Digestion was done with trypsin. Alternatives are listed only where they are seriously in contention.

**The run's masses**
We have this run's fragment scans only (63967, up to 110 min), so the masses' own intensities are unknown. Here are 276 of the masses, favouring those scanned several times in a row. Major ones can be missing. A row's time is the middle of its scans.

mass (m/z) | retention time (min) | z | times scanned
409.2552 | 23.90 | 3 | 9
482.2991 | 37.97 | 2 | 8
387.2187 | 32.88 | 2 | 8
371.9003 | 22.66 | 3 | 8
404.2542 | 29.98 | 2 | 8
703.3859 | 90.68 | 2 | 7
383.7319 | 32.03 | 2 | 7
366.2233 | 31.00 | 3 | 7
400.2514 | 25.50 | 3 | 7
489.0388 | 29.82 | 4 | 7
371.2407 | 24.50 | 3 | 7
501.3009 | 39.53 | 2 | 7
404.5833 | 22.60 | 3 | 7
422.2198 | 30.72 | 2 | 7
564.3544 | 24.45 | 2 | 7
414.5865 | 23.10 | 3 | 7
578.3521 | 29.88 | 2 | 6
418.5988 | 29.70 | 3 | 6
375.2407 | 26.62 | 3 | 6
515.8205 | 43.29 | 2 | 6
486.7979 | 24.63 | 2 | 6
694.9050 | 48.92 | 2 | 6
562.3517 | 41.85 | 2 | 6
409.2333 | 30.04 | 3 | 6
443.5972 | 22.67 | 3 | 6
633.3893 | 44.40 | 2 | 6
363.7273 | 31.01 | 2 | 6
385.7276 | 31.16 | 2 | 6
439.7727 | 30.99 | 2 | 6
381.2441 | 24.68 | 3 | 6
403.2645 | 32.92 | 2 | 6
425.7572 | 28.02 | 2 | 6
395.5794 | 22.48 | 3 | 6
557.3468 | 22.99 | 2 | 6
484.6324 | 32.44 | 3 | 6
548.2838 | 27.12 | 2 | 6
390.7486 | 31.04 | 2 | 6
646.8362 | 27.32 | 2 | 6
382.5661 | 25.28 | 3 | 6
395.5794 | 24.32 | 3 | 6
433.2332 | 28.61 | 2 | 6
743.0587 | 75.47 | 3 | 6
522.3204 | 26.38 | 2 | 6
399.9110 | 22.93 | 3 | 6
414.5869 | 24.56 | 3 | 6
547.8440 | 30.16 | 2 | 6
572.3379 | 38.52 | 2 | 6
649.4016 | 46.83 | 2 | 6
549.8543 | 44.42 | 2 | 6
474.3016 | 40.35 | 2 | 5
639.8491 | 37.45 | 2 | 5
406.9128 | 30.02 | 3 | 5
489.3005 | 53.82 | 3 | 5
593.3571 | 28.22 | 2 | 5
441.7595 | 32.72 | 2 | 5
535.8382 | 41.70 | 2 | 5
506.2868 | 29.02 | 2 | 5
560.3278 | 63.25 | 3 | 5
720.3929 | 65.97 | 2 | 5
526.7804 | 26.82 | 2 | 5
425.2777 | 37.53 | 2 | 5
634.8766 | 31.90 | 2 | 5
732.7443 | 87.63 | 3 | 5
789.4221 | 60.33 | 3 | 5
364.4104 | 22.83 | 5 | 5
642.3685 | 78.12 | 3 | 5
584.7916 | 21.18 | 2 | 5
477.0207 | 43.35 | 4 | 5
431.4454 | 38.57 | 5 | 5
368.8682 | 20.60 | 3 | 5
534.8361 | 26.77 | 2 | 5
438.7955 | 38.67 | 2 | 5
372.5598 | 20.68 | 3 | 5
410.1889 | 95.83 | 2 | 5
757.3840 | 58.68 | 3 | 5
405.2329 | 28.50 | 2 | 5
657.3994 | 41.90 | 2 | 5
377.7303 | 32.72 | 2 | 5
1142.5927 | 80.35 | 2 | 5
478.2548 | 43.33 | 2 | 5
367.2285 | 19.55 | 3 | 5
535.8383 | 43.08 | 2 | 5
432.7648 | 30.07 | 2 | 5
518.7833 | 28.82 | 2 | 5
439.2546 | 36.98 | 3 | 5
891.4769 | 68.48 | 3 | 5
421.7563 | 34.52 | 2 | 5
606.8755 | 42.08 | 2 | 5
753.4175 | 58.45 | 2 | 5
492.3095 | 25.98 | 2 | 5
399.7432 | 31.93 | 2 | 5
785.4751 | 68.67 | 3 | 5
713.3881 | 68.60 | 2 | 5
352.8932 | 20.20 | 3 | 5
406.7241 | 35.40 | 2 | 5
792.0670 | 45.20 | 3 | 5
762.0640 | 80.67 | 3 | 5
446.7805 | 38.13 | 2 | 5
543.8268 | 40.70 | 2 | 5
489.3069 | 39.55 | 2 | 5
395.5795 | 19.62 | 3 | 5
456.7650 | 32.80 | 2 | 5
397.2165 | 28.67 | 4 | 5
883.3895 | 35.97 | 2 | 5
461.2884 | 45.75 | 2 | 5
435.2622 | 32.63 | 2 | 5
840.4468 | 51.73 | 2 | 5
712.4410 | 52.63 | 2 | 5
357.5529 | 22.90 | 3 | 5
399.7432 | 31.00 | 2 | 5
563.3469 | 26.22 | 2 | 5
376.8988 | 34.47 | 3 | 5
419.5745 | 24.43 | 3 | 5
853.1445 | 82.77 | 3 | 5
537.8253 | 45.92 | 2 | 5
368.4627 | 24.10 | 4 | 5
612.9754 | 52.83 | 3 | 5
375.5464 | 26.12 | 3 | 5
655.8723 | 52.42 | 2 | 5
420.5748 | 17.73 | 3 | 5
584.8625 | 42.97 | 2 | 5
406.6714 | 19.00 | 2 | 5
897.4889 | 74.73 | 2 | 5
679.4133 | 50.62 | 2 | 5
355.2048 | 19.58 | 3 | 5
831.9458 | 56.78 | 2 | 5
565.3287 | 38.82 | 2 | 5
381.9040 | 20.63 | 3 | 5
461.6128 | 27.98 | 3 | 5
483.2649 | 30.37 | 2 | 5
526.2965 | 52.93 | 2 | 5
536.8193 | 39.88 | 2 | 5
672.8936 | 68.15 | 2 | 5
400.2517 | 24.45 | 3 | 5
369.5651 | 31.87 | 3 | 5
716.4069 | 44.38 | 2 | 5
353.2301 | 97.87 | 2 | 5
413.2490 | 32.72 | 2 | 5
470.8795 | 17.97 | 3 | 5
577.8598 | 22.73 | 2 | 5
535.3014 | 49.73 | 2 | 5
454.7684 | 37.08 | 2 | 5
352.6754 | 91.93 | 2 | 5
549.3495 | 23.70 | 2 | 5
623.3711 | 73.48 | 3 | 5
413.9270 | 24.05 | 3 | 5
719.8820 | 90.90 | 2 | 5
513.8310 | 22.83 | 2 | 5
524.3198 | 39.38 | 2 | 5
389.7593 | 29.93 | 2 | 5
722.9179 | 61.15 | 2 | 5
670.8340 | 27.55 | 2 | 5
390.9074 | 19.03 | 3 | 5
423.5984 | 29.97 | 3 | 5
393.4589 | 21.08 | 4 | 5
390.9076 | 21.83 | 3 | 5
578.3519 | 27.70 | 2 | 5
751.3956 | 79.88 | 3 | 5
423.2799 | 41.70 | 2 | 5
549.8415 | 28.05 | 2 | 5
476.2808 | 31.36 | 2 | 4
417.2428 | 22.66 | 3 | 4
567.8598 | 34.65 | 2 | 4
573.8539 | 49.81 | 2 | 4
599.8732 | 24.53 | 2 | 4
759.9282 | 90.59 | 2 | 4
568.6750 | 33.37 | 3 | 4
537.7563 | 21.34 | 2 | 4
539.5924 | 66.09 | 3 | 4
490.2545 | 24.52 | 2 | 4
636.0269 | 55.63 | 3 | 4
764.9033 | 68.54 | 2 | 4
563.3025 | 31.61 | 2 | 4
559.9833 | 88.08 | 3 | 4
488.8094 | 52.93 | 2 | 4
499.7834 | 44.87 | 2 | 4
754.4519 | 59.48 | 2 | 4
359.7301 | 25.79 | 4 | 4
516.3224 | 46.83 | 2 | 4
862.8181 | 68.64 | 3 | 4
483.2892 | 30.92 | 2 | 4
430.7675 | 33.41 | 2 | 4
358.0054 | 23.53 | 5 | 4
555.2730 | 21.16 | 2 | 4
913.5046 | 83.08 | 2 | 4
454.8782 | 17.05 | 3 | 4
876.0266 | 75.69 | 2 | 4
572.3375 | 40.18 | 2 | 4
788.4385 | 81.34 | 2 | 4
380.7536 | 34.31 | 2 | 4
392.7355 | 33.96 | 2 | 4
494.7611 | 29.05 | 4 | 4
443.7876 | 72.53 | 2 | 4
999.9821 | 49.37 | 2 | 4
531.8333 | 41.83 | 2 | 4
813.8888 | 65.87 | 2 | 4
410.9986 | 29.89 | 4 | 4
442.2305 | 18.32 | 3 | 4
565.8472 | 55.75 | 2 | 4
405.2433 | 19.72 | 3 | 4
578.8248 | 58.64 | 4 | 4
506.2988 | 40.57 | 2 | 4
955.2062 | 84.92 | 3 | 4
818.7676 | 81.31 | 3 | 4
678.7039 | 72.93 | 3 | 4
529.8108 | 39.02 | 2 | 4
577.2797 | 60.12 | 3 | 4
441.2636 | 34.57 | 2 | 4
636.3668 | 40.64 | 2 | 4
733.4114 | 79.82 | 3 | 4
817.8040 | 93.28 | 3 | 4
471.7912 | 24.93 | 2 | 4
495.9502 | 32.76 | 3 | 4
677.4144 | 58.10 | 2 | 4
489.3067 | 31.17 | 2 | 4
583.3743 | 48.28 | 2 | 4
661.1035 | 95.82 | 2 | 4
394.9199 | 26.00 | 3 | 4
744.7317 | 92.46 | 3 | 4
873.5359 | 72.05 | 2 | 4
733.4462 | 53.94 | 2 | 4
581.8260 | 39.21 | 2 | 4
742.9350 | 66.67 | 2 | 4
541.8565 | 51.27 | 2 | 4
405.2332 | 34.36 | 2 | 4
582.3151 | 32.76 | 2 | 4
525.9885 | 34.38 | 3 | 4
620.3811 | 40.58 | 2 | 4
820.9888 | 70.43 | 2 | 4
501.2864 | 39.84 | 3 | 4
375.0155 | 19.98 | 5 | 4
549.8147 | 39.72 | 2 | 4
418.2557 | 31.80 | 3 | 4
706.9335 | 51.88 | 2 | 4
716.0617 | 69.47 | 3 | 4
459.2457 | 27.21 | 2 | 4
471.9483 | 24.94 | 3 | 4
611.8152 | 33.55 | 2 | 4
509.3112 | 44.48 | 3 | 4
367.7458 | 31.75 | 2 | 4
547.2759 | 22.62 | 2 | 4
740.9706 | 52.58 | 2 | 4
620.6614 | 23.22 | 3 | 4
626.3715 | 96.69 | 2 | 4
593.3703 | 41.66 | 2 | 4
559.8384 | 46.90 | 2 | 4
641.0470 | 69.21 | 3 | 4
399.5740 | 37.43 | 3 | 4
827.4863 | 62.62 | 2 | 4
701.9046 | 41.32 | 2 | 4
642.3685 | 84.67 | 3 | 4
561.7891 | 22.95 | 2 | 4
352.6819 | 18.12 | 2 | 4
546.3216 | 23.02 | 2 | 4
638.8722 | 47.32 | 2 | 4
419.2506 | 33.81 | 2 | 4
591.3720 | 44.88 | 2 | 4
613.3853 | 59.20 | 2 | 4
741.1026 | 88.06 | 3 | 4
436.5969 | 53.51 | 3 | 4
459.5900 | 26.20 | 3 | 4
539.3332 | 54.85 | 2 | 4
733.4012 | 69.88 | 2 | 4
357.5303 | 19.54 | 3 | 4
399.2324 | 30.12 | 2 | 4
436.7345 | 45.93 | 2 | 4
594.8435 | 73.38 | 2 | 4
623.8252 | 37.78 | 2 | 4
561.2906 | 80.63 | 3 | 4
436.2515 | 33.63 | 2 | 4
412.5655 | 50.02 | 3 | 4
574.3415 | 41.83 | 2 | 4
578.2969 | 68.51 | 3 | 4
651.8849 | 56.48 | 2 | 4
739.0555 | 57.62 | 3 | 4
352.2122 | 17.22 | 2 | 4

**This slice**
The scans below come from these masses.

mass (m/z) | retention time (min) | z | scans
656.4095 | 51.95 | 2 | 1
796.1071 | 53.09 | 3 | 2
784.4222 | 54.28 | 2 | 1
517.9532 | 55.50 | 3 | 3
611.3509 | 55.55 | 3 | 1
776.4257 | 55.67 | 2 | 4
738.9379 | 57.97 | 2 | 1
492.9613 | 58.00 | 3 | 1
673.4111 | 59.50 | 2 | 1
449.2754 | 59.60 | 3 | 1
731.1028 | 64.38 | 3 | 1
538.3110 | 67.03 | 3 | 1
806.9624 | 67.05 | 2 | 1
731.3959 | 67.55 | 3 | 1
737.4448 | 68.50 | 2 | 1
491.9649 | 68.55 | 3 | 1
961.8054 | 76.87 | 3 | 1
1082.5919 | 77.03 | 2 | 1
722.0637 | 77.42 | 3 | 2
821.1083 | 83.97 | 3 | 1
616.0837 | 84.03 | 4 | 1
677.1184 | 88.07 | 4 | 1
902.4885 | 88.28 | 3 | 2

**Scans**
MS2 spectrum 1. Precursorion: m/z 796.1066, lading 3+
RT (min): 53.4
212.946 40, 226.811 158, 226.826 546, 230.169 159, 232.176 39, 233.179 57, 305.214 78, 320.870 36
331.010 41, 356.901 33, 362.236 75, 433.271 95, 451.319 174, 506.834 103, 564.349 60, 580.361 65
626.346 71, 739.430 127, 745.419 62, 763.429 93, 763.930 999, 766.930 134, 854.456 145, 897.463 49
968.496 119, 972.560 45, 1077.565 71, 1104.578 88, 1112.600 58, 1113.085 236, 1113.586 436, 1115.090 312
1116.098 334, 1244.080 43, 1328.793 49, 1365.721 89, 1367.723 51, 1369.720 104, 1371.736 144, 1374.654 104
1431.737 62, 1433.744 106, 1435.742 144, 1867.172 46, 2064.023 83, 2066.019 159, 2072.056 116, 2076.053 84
Ions assigned: 451.319: y1 +K[TMTpro] | 580.361: y2 +E | 506.834: y3^2+ +K[TMTpro] | 564.349: y4^2+ +D | 766.930: y7^2+ +NYQ | 362.236: b1 +[TMTpro]-G | 626.346: b3 +YT | 739.430: b4 +I | 854.456: b5 +N[Deamidated] | 968.496: b6 +N | 1374.654: b9 +YQD | 305.214: intact tag
First choice: [TMTpro]-GYTIN[Deamidated]NYQDK[TMTpro]EK[TMTpro] (0.99)

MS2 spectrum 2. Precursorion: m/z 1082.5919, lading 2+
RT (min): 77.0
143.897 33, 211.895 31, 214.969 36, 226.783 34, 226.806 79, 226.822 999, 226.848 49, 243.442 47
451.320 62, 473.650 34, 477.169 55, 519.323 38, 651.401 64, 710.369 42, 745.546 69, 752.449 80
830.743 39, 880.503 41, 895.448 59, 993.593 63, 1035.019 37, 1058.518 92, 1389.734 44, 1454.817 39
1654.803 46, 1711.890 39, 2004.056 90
Ions assigned: 451.320: y1 +K[TMTpro] | 651.401: y3 +AE | 752.449: y4 +T | 880.503: y5 +Q | 993.593: y6 +L | 1454.817: y10 | 710.369: b3 +[TMTpro]-FEE | 895.448: b5 +GQ | 1058.518: b6 +Y
First choice: [TMTpro]-FEEGQYILQTAEK[TMTpro] (0.99)

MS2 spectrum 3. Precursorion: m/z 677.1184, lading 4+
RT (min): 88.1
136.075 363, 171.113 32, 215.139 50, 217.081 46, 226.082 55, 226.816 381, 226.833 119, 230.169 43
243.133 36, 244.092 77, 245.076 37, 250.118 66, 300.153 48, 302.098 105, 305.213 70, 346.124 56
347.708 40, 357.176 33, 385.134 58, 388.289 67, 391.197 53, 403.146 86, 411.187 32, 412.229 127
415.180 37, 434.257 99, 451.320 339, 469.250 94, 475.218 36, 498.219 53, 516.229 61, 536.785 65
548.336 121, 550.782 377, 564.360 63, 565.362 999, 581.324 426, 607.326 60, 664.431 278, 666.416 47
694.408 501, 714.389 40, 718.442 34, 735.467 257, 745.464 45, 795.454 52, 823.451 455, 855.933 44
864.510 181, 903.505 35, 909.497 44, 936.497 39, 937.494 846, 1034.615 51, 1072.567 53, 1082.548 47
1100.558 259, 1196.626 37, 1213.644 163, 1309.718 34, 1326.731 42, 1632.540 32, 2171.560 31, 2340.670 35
Ions assigned: 451.320: y1 +K[TMTpro] | 565.362: y2 +N | 664.431: y3 +V | 735.467: y4 +A | 864.510: y5 +E | 1034.615: y7 +GL | 434.257: b1 +[TMTpro]-E | 581.324: b2 +F | 694.408: b3 +L | 823.451: b4 +E | 937.494: b5 +N | 1100.558: b6 +Y | 1213.644: b7 +L | 1326.731: b8 +L | 548.336: y2-NH3 | 718.442: y4-NH3 | 1082.548: b6-H2O | 666.416: a3 | 795.454: a4 | 909.497: a5 | 1072.567: a6 | 171.113: internal GL | 215.139: internal LT | 217.081: internal TD | 226.082: internal EN-H2O | 243.133: internal LE | 244.092: internal EN | 245.076: internal DE | 300.153: internal EGL | 302.098: internal DEG | 346.124: internal TDE | 357.176: internal LEN | 391.197: internal NYL | 403.146: internal TDEG | 415.180: internal DEGL | 136.075: imm. Y | 305.213: intact tag
First choice: [TMTpro]-EFLENYLLTDEGLEAVNK[TMTpro] (0.99)

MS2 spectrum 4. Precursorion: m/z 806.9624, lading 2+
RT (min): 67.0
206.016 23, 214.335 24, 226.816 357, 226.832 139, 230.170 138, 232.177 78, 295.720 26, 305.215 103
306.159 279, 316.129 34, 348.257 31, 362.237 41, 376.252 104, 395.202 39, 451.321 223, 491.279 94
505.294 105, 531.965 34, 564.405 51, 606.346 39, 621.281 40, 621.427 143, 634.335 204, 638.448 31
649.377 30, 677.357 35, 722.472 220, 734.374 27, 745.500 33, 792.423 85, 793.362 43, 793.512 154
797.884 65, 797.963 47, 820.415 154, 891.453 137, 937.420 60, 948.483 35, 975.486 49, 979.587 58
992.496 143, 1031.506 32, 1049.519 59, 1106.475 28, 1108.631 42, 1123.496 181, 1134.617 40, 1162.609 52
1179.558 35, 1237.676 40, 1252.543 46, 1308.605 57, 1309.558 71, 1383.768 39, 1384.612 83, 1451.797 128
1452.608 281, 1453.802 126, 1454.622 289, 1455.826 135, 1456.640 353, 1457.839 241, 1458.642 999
Ions assigned: 451.321: y1 +K[TMTpro] | 564.405: y2 +L | 621.427: y3 +G | 722.472: y4 +T | 793.512: y5 +A | 979.587: y6 +W | 1108.631: y7 +Q[Deamidated] | 1237.676: y8 +E | 376.252: b1 +[TMTpro]-A | 505.294: b2 +E | 634.335: b3 +Q[Deamidated] | 820.415: b4 +W | 891.453: b5 +A | 992.496: b6 +T | 1049.519: b7 +G | 1162.609: b8 +L | 1031.506: b7-H2O | 348.257: a1 | 606.346: a3 | 792.423: a4 | 1134.617: a8 | 797.963: prec-H2O^2+ | 305.215: intact tag
First choice: [TMTpro]-AEQ[Deamidated]WATGLK[TMTpro] (0.99)

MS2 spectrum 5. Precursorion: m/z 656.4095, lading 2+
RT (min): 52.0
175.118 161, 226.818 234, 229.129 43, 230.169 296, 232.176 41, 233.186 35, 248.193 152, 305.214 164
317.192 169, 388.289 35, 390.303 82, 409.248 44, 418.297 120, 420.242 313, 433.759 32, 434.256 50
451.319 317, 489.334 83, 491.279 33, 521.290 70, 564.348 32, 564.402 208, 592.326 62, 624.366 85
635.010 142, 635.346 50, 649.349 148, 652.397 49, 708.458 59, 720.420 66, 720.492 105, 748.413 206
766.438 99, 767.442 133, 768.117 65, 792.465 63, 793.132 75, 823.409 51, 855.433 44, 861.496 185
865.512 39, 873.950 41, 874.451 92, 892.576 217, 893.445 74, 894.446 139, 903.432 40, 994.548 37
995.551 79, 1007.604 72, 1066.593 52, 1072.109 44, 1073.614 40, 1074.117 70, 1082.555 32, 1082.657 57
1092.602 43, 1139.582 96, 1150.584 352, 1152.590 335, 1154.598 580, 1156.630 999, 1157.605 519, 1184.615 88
Ions assigned: 451.319: y1 +K[TMTpro] | 564.402: y2 +L | 720.492: y4 +GV | 892.576: y6 +TA | 420.242: b1 +[TMTpro]-D | 521.290: b2 +T | 592.326: b3 +A | 649.349: b4 +G | 748.413: b5 +V | 861.496: b6 +L | 720.420: a5 | 305.214: intact tag
First choice: [TMTpro]-DTAGVLK[TMTpro] (0.95)
Apparently also in the isolation window: [TMTpro]-IAYNVEAAR/2 at m/z 655.87, with 175.118: y1 | 317.192: y3 | 489.334: b2 | 652.397: b3 | 766.438: b4 | 865.512: b5 | 893.445: y8 | 994.548: b6

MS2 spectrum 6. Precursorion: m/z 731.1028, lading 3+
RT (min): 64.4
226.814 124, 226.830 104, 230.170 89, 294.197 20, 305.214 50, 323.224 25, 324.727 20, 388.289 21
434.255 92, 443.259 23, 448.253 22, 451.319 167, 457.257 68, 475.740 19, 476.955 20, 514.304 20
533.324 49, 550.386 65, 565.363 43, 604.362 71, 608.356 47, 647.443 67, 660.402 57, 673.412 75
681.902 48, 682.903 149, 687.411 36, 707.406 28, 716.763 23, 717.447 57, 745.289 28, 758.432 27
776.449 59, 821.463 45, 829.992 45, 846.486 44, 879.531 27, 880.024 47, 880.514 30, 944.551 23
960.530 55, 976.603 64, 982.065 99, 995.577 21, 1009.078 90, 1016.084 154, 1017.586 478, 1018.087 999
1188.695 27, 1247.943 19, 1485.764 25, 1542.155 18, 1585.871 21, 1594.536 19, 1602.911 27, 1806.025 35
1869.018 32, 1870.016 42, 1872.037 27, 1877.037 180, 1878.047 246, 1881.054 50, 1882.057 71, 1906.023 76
Ions assigned: 451.319: y1 +K[TMTpro] | 550.386: y2 +V | 879.531: y5 +TVE | 976.603: y6 +P | 673.412: y9^2+ +NVR | 829.992: y12^2+ +ALE | 434.255: b1 +[TMTpro]-E | 533.324: b2 +V | 604.362: b3 +A | 717.447: b4 +L | 846.486: b5 +E | 960.530: b6 +N | 608.356: b8^2+ +VR | 707.406: b10^2+ +PT | 821.463: b12^2+ +VE | 305.214: intact tag
First choice: [TMTpro]-EVALENVRPTVEVK[TMTpro] (0.99)

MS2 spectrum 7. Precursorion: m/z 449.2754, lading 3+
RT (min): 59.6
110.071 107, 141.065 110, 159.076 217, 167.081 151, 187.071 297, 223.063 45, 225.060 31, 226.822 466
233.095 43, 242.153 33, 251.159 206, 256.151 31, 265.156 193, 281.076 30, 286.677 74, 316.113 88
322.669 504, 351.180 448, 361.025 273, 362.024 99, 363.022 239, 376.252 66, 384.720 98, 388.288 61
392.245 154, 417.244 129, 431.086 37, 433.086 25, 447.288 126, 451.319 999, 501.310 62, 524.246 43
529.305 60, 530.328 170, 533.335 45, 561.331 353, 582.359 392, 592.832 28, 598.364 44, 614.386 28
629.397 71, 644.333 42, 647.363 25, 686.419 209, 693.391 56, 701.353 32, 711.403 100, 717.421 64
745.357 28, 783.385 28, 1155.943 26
Ions assigned: 417.244: y3 +IER | 530.328: y4 +I | 629.397: y5 +V | 686.419: y6 +G | 376.252: b1 +[TMTpro]-A | 447.288: b2 +A | 561.331: b3 +N | 717.421: b5 +VG | 533.335: a3
First choice: [TMTpro]-AANVGVIIER (0.99)

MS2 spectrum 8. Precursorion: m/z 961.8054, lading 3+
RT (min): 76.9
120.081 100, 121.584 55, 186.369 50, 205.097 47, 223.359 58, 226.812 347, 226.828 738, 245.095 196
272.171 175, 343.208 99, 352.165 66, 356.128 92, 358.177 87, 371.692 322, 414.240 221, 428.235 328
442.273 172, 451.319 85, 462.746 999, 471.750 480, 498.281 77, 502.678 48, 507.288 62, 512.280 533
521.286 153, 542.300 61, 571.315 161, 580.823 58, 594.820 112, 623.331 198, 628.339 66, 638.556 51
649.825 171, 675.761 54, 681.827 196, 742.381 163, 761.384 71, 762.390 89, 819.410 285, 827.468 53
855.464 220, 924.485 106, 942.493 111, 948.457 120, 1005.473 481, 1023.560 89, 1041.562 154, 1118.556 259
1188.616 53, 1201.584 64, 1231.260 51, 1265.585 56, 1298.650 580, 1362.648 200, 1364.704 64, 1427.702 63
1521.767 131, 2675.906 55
Ions assigned: 272.171: y2 +PR | 343.208: y3 +A | 542.300: y5 +QA | 762.390: y7 +GY | 819.410: y8 +G | 948.457: y9 +E | 1005.473: y10 +G | 1118.556: y11 +L | 1265.585: y12 +M[Oxidation] | 1362.648: y13 +P | 681.827: y13^2+ | 442.273: b1 +[TMTpro]-H | 571.315: b2 +E | 628.339: b3 +G | 742.381: b4 +N | 371.692: b4^2+ | 855.464: b5 +I | 428.235: b5^2+ | 942.493: b6 +S | 471.750: b6^2+ | 1041.562: b7 +V | 521.286: b7^2+ | 594.820: b8^2+ +F | 623.331: b9^2+ +G | 1521.767: b11 +FE | 761.384: b11^2+ | 1298.650: y13-CH4SO | 649.825: y13-CH4SO^2+ | 924.485: b6-H2O | 462.746: b6-H2O^2+ | 1023.560: b7-H2O | 512.280: b7-H2O^2+ | 827.468: a5 | 205.097: internal FG | 245.095: internal PM[Oxidation] | 352.165: internal FGF | 358.177: internal PM[Oxidation]L | 120.081: imm. F
First choice: [TMTpro]-HEGNISVFGFEPM[Oxidation]LGEGGYQAAPR (0.99)

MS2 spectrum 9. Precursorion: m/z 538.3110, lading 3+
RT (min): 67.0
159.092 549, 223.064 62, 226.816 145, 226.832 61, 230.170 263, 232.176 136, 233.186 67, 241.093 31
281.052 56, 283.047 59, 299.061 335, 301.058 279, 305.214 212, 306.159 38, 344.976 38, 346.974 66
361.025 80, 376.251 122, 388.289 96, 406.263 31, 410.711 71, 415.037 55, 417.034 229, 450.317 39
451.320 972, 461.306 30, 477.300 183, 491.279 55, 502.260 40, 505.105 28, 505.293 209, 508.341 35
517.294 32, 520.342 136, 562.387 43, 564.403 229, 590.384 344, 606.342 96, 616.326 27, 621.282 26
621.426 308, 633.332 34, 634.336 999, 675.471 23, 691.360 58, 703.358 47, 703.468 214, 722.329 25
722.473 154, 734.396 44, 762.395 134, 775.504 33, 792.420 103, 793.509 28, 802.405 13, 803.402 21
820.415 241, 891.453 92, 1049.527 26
Same neutral mass as scan 4, at another charge and at about the same time. Shared peaks include scan 4's b4, b5, b7, y1, y2, y3, y4 and y5.
Ions assigned: 451.320: y1 +K[TMTpro] | 564.403: y2 +L | 621.426: y3 +G | 722.473: y4 +T | 793.509: y5 +A | 376.251: b1 +[TMTpro]-A | 505.293: b2 +E | 634.336: b3 +Q[Deamidated] | 820.415: b4 +W | 891.453: b5 +A | 1049.527: b7 +TG | 775.504: y5-H2O | 616.326: b3-H2O | 802.405: b4-H2O | 477.300: a2 | 606.342: a3 | 792.420: a4 | 159.092: imm. W | 305.214: intact tag
First choice: [TMTpro]-AEQ[Deamidated]WATGLK[TMTpro] (0.99)

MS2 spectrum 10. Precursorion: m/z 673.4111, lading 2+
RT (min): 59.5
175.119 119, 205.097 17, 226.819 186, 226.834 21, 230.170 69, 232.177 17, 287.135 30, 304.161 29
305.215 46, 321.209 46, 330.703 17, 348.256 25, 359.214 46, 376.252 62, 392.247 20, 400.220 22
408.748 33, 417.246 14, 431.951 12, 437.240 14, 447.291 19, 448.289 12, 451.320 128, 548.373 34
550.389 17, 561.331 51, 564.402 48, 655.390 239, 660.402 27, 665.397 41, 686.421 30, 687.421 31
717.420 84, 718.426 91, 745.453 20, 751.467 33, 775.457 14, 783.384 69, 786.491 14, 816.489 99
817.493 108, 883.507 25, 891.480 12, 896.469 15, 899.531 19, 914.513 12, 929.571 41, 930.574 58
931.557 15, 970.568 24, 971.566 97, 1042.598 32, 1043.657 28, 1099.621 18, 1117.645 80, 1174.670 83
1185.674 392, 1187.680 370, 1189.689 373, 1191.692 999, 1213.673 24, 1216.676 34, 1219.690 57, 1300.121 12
Same neutral mass as scan 7, at another charge and at about the same time. Recurring here: scan 7's b1, b2, b3, b5, y3 and y6.
Ions assigned: 175.119: y1 +R | 304.161: y2 +E | 417.246: y3 +I | 686.421: y6 +GVI | 899.531: y8 +NV | 970.568: y9 +A | 376.252: b1 +[TMTpro]-A | 447.291: b2 +A | 561.331: b3 +N | 660.402: b4 +V | 717.420: b5 +G | 816.489: b6 +V | 929.571: b7 +I | 287.135: y2-NH3 | 400.220: y3-NH3 | 348.256: a1 | 305.215: intact tag
First choice: [TMTpro]-AANVGVIIER (0.90)

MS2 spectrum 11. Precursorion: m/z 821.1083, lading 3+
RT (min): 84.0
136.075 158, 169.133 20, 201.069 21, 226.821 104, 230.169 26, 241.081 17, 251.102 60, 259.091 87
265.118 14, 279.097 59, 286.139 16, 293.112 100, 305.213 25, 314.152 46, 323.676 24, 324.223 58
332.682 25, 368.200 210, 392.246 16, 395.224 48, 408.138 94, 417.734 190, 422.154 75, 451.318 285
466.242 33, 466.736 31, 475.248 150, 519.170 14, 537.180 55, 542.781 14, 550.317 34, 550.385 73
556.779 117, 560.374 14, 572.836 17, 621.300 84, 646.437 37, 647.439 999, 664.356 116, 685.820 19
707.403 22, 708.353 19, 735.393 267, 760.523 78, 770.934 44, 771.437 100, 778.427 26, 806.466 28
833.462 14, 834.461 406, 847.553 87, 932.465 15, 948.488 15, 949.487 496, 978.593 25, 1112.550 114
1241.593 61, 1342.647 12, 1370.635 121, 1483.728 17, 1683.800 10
Ions assigned: 451.318: y1 +K[TMTpro] | 550.385: y2 +V | 647.439: y3 +P | 324.223: y3^2+ | 760.523: y4 +L | 847.553: y5 +S | 978.593: y6 +M | 392.246: b1 +[TMTpro]-S | 550.317: b3 +GT | 664.356: b4 +N | 735.393: b5 +A | 834.461: b6 +V | 949.487: b7 +D | 1112.550: b8 +Y | 1241.593: b9 +E | 1370.635: b10 +E | 1483.728: b11 +L | 932.465: b7-NH3 | 707.403: a5 | 806.466: a6 | 1342.647: a10 | 241.081: internal EE-H2O | 251.102: internal DY-CO | 259.091: internal EE | 265.118: internal YE-CO | 279.097: internal DY | 286.139: internal AVD | 293.112: internal YE | 408.138: internal DYE | 422.154: internal YEE | 537.180: internal DYEE | 136.075: imm. Y | 305.213: intact tag
First choice: [TMTpro]-SGTNAVDYEELMSLPVK[TMTpro] (0.99)

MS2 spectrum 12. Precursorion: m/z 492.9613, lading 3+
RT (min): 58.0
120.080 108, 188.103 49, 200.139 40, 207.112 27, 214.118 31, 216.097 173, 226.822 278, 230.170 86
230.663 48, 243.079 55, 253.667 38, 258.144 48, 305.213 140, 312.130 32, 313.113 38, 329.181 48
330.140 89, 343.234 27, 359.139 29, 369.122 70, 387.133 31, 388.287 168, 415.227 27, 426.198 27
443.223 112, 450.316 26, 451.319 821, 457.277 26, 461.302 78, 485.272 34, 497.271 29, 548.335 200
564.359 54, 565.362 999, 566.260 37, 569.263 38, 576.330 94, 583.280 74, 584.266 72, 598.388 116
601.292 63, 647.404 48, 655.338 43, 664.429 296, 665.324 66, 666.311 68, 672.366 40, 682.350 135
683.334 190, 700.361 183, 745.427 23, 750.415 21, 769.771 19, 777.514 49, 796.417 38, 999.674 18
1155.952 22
Ions assigned: 451.319: y1 +K[TMTpro] | 565.362: y2 +N | 664.429: y3 +V | 777.514: y4 +I | 216.097: b2 +NT | 330.140: b3 +N | 443.223: b4 +I | 601.292: b6 +TG | 700.361: b7 +V | 548.335: y2-NH3 | 647.404: y3-NH3 | 312.130: b3-H2O | 313.113: b3-NH3 | 426.198: b4-NH3 | 583.280: b6-H2O | 584.266: b6-NH3 | 682.350: b7-H2O | 683.334: b7-NH3 | 796.417: b8-NH3 | 188.103: a2 | 415.227: a4 | 672.366: a7 | 214.118: internal VN | 258.144: internal TGV | 329.181: internal TNI | 305.213: intact tag
First choice: NTNITGVIVNK[TMTpro] (0.99)

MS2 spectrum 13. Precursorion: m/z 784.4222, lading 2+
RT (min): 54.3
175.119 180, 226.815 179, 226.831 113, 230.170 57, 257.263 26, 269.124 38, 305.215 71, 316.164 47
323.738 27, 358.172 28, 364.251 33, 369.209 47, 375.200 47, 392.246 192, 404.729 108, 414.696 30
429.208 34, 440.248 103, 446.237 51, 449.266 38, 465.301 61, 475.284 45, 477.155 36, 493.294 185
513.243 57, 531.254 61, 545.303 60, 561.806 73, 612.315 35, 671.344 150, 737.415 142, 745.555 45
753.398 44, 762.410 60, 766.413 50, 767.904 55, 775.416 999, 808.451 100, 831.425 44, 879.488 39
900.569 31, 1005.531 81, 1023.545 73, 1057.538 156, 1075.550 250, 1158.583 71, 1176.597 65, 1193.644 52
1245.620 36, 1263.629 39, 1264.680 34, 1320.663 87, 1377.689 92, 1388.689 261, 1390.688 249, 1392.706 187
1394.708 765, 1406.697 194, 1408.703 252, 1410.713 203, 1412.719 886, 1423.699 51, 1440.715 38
Ions assigned: nothing assigned
First choice: unidentified

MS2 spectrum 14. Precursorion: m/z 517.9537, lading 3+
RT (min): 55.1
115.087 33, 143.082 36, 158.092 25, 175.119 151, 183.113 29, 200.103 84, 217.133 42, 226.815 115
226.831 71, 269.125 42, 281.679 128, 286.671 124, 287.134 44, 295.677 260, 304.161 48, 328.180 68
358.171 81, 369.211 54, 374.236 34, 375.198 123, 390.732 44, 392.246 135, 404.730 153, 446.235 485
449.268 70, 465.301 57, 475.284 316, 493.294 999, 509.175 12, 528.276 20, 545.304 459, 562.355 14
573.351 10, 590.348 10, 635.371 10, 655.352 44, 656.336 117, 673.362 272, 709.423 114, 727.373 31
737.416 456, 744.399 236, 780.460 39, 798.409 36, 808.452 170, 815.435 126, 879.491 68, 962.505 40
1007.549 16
Ions assigned: 175.119: y1 +R | 304.161: y2 +E | 375.198: y3 +A | 446.235: y4 +A | 545.304: y5 +V | 673.362: y6 +Q | 744.399: y7 +A | 815.435: y8 +A | 962.505: y9 +F | 392.246: b1 +[TMTpro]-S | 493.294: b2 +T | 590.348: b3 +P | 737.416: b4 +F | 808.452: b5 +A | 879.491: b6 +A | 1007.549: b7 +Q | 158.092: y1-NH3 | 287.134: y2-NH3 | 358.171: y3-NH3 | 528.276: y5-NH3 | 655.352: y6-H2O | 656.336: y6-NH3 | 328.180: y6-H2O^2+ | 727.373: y7-NH3 | 798.409: y8-NH3 | 475.284: b2-H2O | 465.301: a2 | 562.355: a3 | 709.423: a4 | 780.460: a5 | 115.087: internal AA-CO | 143.082: internal AA | 200.103: internal AQ
First choice: [TMTpro]-STPFAAQVAAER (0.99)

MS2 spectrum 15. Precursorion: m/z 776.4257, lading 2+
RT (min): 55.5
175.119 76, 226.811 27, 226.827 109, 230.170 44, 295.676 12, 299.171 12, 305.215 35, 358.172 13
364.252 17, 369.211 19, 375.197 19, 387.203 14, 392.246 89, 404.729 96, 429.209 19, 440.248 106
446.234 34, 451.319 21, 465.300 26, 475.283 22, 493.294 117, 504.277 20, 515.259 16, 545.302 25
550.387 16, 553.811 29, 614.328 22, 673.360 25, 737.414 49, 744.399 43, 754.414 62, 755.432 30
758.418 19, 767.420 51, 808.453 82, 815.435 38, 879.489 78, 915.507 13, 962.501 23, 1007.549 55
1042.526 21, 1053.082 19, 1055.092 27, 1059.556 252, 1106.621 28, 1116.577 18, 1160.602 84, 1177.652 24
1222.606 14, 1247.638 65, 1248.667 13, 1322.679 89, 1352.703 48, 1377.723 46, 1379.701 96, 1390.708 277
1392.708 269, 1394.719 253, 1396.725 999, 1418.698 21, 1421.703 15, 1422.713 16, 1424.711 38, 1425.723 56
Same neutral mass as scan 14, at another charge and at about the same time. Shared peaks include that scan's y1, y3, y4, y5, y6, y7, y8 and y9.
Ions assigned: 175.119: y1 +R | 375.197: y3 +AE | 446.234: y4 +A | 545.302: y5 +V | 673.360: y6 +Q | 744.399: y7 +A | 815.435: y8 +A | 962.501: y9 +F | 1059.556: y10 +P | 1160.602: y11 +T | 392.246: b1 +[TMTpro]-S | 493.294: b2 +T | 737.414: b4 +PF | 808.453: b5 +A | 879.489: b6 +A | 1007.549: b7 +Q | 1106.621: b8 +V | 1177.652: b9 +A | 1377.723: b11 +AE | 358.172: y3-NH3 | 429.209: y4-NH3 | 1042.526: y10-NH3 | 475.283: b2-H2O | 364.252: a1 | 465.300: a2 | 767.420: prec-H2O^2+ | 299.171: internal AQV | 387.203: internal PFAA | 515.259: internal PFAAQ | 614.328: internal PFAAQV | 305.215: intact tag
First choice: [TMTpro]-STPFAAQVAAER (0.99)

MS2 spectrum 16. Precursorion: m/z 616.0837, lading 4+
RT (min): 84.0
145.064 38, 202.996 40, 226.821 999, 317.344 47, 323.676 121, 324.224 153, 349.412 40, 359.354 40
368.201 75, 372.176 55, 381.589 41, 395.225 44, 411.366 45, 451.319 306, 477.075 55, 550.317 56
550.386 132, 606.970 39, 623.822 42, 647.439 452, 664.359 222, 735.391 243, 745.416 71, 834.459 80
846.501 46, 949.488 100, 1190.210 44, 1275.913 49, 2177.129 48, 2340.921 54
The same neutral mass as scan 11, at another charge and at about the same time. The peaks in common include that scan's b4, b5, b6, b7, y1, y2, y3 and y3^2+.
Ions assigned: 451.319: y1 +K[TMTpro] | 550.386: y2 +V | 647.439: y3 +P | 324.224: y3^2+ | 550.317: b3 +[TMTpro]-SGT | 664.359: b4 +N | 735.391: b5 +A | 834.459: b6 +V | 949.488: b7 +D | 372.176: internal EEL
First choice: [TMTpro]-SGTNAVDYEELMSLPVK[TMTpro] (0.99)

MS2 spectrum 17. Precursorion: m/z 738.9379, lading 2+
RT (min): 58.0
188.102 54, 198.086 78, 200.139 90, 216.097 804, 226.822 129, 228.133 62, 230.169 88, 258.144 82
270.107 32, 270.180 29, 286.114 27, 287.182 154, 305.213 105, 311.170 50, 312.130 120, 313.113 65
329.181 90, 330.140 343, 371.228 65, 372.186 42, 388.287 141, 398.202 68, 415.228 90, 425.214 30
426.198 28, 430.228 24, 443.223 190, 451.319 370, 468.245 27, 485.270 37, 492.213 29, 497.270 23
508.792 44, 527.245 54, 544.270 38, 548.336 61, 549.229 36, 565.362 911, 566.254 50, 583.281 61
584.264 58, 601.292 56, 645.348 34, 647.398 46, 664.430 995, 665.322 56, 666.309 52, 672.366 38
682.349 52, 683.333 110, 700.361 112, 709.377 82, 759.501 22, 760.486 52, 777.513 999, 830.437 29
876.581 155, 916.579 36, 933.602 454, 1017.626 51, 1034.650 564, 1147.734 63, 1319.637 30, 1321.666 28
The same neutral mass as scan 12, at another charge and at about the same time. Shared peaks include scan 12's b3, b4, b6, b7, y1, y2, y3 and y4.
Ions assigned: 451.319: y1 +K[TMTpro] | 565.362: y2 +N | 664.430: y3 +V | 777.513: y4 +I | 876.581: y5 +V | 933.602: y6 +G | 1034.650: y7 +T | 1147.734: y8 +I | 216.097: b2 +NT | 330.140: b3 +N | 443.223: b4 +I | 544.270: b5 +T | 601.292: b6 +G | 700.361: b7 +V | 548.336: y2-NH3 | 647.398: y3-NH3 | 759.501: y4-H2O | 760.486: y4-NH3 | 916.579: y6-NH3 | 1017.626: y7-NH3 | 198.086: b2-H2O | 312.130: b3-H2O | 313.113: b3-NH3 | 425.214: b4-H2O | 426.198: b4-NH3 | 527.245: b5-NH3 | 583.281: b6-H2O | 584.264: b6-NH3 | 682.349: b7-H2O | 683.333: b7-NH3 | 188.102: a2 | 415.228: a4 | 672.366: a7 | 200.139: internal NI-CO | 228.133: internal NI | 258.144: internal TGV | 270.180: internal GVI | 311.170: internal TNI-H2O | 329.181: internal TNI | 371.228: internal ITGV | 430.228: internal TNIT | 305.213: intact tag
First choice: NTNITGVIVNK[TMTpro] (0.99)

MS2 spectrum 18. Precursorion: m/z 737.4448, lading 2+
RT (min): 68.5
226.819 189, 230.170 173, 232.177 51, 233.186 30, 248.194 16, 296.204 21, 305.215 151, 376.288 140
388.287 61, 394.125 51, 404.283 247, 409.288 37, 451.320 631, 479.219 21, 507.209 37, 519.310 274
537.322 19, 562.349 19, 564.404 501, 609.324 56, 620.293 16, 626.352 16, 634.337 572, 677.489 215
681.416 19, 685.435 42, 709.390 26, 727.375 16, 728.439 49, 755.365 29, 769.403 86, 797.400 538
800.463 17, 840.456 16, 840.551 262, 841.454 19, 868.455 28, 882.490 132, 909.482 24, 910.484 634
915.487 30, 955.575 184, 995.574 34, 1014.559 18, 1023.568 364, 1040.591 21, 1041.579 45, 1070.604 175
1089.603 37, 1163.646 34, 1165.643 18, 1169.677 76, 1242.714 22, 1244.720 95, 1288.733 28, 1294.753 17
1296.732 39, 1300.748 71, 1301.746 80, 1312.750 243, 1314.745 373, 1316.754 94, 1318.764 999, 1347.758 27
Ions assigned: 451.320: y1 +K[TMTpro] | 564.404: y2 +L | 677.489: y3 +L | 840.551: y4 +Y | 955.575: y5 +D | 1070.604: y6 +D | 404.283: b1 +[TMTpro]-V | 519.310: b2 +D | 634.337: b3 +D | 797.400: b4 +Y | 910.484: b5 +L | 1023.568: b6 +L | 376.288: a1 | 769.403: a4 | 882.490: a5 | 995.574: a6 | 728.439: prec-H2O^2+ | 394.125: internal DDY | 507.209: internal DDYL | 305.215: intact tag
First choice: [TMTpro]-VDDYLLK[TMTpro] (0.65); alternatively [TMTpro]-VDDYIIK[TMTpro] (0.35)

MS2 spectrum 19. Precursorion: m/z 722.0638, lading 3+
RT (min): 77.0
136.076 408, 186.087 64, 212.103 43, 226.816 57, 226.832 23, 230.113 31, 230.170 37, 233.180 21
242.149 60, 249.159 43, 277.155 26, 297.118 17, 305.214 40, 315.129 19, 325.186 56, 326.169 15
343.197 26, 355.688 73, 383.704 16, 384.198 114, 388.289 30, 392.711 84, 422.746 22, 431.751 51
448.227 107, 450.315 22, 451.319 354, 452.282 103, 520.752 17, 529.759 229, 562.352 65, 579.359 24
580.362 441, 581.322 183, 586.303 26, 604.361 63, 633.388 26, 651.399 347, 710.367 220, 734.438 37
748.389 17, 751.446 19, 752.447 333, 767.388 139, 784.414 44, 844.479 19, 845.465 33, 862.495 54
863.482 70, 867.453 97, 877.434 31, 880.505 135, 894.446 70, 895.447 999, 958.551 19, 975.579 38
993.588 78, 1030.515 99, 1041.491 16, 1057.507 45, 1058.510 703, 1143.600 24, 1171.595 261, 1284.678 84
The same neutral mass as scan 2, in a different charge state and at about the same time. Recurring here: that scan's b3, b5, b6, y1, y3, y4, y5 and y6.
Ions assigned: 451.319: y1 +K[TMTpro] | 580.362: y2 +E | 651.399: y3 +A | 752.447: y4 +T | 880.505: y5 +Q | 993.588: y6 +L | 452.282: b1 +[TMTpro]-F | 581.322: b2 +E | 710.367: b3 +E | 767.388: b4 +G | 895.447: b5 +Q | 1058.510: b6 +Y | 1171.595: b7 +I | 1284.678: b8 +L | 562.352: y2-H2O | 633.388: y3-H2O | 734.438: y4-H2O | 862.495: y5-H2O | 863.482: y5-NH3 | 431.751: y5-H2O^2+ | 975.579: y6-H2O | 877.434: b5-H2O | 1041.491: b6-NH3 | 867.453: a5 | 1030.515: a6 | 1143.600: a7 | 186.087: internal GQ | 212.103: internal QT-H2O | 230.113: internal QT | 242.149: internal LQ | 249.159: internal YI-CO | 277.155: internal YI | 297.118: internal EGQ-H2O | 315.129: internal EGQ | 325.186: internal LQT-H2O | 343.197: internal LQT | 136.076: imm. Y | 305.214: intact tag
First choice: [TMTpro]-FEEGQYILQTAEK[TMTpro] (0.99)

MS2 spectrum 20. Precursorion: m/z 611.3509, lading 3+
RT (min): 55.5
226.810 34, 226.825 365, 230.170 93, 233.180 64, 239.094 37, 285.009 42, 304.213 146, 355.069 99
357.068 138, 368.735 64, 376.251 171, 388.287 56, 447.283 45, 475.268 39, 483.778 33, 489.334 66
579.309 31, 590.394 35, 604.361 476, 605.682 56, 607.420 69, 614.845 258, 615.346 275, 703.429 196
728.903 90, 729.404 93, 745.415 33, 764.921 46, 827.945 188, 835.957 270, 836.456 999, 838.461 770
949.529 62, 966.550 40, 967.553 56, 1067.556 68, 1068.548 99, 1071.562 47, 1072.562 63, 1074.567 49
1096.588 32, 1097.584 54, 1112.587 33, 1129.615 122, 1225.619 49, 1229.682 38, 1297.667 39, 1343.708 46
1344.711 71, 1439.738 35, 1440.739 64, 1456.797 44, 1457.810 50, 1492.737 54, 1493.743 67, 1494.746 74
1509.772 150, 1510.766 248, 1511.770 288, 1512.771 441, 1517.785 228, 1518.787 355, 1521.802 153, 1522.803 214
Ions assigned: 607.420: y2 +K[TMTpro]R | 304.213: y2^2+ | 368.735: y3^2+ +E | 966.550: y5 +TE | 483.778: y5^2+ | 1129.615: y6 +Y | 614.845: y7^2+ +V | 1343.708: y8 +D | 1456.797: y9 +L | 728.903: y9^2+ | 376.251: b1 +[TMTpro]-A | 489.334: b2 +L | 604.361: b3 +D | 703.429: b4 +V | 1096.588: b7 +YTE | 1225.619: b8 +E | 590.394: y2-NH3 | 475.268: y5-NH3^2+ | 1112.587: y6-NH3 | 949.529: b6-H2O | 615.346: y7^2+ isotope | 729.404: y9^2+ isotope | 1344.711: y8 isotope | 1457.810: y9 isotope
First choice: [TMTpro]-ALDVYTEEK[TMTpro]R (0.99)

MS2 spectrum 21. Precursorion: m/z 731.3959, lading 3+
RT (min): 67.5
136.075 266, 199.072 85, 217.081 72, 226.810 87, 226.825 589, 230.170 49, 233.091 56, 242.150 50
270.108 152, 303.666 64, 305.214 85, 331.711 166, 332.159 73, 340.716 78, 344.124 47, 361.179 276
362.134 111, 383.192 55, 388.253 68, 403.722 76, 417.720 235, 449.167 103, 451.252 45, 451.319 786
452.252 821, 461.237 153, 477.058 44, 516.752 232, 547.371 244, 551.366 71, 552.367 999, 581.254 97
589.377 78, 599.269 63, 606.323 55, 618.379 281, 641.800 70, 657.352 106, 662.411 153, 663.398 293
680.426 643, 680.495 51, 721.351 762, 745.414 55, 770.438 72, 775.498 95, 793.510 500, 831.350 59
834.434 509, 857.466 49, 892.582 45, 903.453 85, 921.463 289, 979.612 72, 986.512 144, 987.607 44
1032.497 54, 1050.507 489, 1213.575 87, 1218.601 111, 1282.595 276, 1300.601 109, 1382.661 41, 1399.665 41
Ions assigned: 451.319: y1 +K[TMTpro] | 552.367: y2 +T | 680.426: y3 +Q | 340.716: y3^2+ | 793.510: y4 +I | 892.582: y5 +V | 979.612: y6 +S | 452.252: b1 +[TMTpro]-M[Oxidation] | 606.323: b3 +PG | 721.351: b4 +D | 834.434: b5 +L | 921.463: b6 +S | 1050.507: b7 +E | 1213.575: b8 +Y | 1300.601: b9 +S | 1399.665: b10 +V | 662.411: y3-H2O | 663.398: y3-NH3 | 331.711: y3-H2O^2+ | 775.498: y4-H2O | 388.253: y4-H2O^2+ | 657.352: b4-CH4SO | 770.438: b5-CH4SO | 857.466: b6-CH4SO | 903.453: b6-H2O | 986.512: b7-CH4SO | 1032.497: b7-H2O | 1282.595: b9-H2O | 199.072: internal SE-H2O | 217.081: internal SE | 242.150: internal IQ | 270.108: internal PGD | 383.192: internal PGDL | 599.269: internal PGDLSE | 136.075: imm. Y | 305.214: intact tag
First choice: [TMTpro]-M[Oxidation]PGDLSEYSVIQTK[TMTpro] (0.99)

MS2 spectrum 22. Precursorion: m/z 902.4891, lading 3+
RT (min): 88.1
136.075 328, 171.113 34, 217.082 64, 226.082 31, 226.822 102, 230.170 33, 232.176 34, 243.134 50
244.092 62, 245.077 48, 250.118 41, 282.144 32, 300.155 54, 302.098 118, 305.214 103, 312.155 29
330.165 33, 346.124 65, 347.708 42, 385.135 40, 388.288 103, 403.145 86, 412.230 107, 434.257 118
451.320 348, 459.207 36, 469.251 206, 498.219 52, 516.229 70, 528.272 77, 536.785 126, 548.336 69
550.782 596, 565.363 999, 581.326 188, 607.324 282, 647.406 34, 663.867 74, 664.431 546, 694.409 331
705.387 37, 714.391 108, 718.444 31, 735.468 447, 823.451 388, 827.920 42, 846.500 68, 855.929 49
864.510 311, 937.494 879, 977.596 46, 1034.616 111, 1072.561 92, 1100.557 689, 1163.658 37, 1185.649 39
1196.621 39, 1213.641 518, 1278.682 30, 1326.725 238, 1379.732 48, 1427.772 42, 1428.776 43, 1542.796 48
The same neutral mass as scan 3, at another charge and at about the same time. Shared peaks include scan 3's b7, b8, y1, y2, y3, y4, y5 and y7.
Ions assigned: 451.320: y1 +K[TMTpro] | 565.363: y2 +N | 664.431: y3 +V | 735.468: y4 +A | 864.510: y5 +E | 977.596: y6 +L | 1034.616: y7 +G | 1163.658: y8 +E | 1278.682: y9 +D | 1379.732: y10 +T | 434.257: b1 +[TMTpro]-E | 581.326: b2 +F | 694.409: b3 +L | 823.451: b4 +E | 937.494: b5 +N | 1100.557: b6 +Y | 1213.641: b7 +L | 1326.725: b8 +L | 1427.772: b9 +T | 1542.796: b10 +D | 548.336: y2-NH3 | 647.406: y3-NH3 | 718.444: y4-NH3 | 846.500: y5-H2O | 1196.621: b7-NH3 | 1072.561: a6 | 1185.649: a7 | 171.113: internal GL | 217.082: internal TD | 226.082: internal EN-H2O | 243.134: internal LE | 244.092: internal EN | 245.077: internal DE | 282.144: internal EGL-H2O | 300.155: internal EGL | 302.098: internal DEG | 312.155: internal LTD-H2O | 330.165: internal LTD | 346.124: internal TDE | 403.145: internal TDEG | 459.207: internal LTDE | 136.075: imm. Y | 305.214: intact tag | 1428.776: b9 isotope
First choice: [TMTpro]-EFLENYLLTDEGLEAVNK[TMTpro] (0.99)

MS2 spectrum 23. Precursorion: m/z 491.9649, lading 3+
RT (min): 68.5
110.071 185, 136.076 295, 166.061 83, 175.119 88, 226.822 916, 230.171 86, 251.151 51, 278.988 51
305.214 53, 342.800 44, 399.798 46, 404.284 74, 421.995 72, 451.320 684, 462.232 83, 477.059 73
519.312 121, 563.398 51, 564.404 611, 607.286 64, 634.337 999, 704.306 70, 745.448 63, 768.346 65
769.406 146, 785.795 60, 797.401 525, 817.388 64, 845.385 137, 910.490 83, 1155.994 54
Ions assigned: 451.320: y1 +K[TMTpro] | 564.404: y2 +L | 404.284: b1 +[TMTpro]-V | 519.312: b2 +D | 634.337: b3 +D | 797.401: b4 +Y | 910.490: b5 +L | 769.406: a4 | 136.076: imm. Y | 305.214: intact tag
First choice: [TMTpro]-VDDYLLK[TMTpro] (0.65); alternatively [TMTpro]-VDDYIIK[TMTpro] (0.35)

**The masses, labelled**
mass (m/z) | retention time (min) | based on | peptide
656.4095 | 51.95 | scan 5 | [TMTpro]-DTAGVLK[TMTpro]
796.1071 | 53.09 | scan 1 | [TMTpro]-GYTIN[Deamidated]NYQDK[TMTpro]EK[TMTpro]
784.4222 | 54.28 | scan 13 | unknown
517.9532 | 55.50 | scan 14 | [TMTpro]-STPFAAQVAAER
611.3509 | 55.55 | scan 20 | [TMTpro]-ALDVYTEEK[TMTpro]R
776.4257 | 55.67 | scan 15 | [TMTpro]-STPFAAQVAAER
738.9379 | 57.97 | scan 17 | NTNITGVIVNK[TMTpro]
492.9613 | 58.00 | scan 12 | NTNITGVIVNK[TMTpro]
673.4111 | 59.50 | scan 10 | [TMTpro]-AANVGVIIER
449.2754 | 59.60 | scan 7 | [TMTpro]-AANVGVIIER
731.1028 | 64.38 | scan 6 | [TMTpro]-EVALENVRPTVEVK[TMTpro]
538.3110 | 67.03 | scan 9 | [TMTpro]-AEQ[Deamidated]WATGLK[TMTpro]
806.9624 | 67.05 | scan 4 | [TMTpro]-AEQ[Deamidated]WATGLK[TMTpro]
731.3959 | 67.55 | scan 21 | [TMTpro]-M[Oxidation]PGDLSEYSVIQTK[TMTpro]
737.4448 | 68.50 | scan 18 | [TMTpro]-VDDYLLK[TMTpro] (I or L uncertain)
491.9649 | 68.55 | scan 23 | [TMTpro]-VDDYLLK[TMTpro] (I or L uncertain)
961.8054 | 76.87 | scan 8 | [TMTpro]-HEGNISVFGFEPM[Oxidation]LGEGGYQAAPR
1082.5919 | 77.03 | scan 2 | [TMTpro]-FEEGQYILQTAEK[TMTpro]
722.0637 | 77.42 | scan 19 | [TMTpro]-FEEGQYILQTAEK[TMTpro]
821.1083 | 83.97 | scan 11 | [TMTpro]-SGTNAVDYEELMSLPVK[TMTpro]
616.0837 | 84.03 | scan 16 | [TMTpro]-SGTNAVDYEELMSLPVK[TMTpro]
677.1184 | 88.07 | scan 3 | [TMTpro]-EFLENYLLTDEGLEAVNK[TMTpro]
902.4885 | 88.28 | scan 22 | [TMTpro]-EFLENYLLTDEGLEAVNK[TMTpro]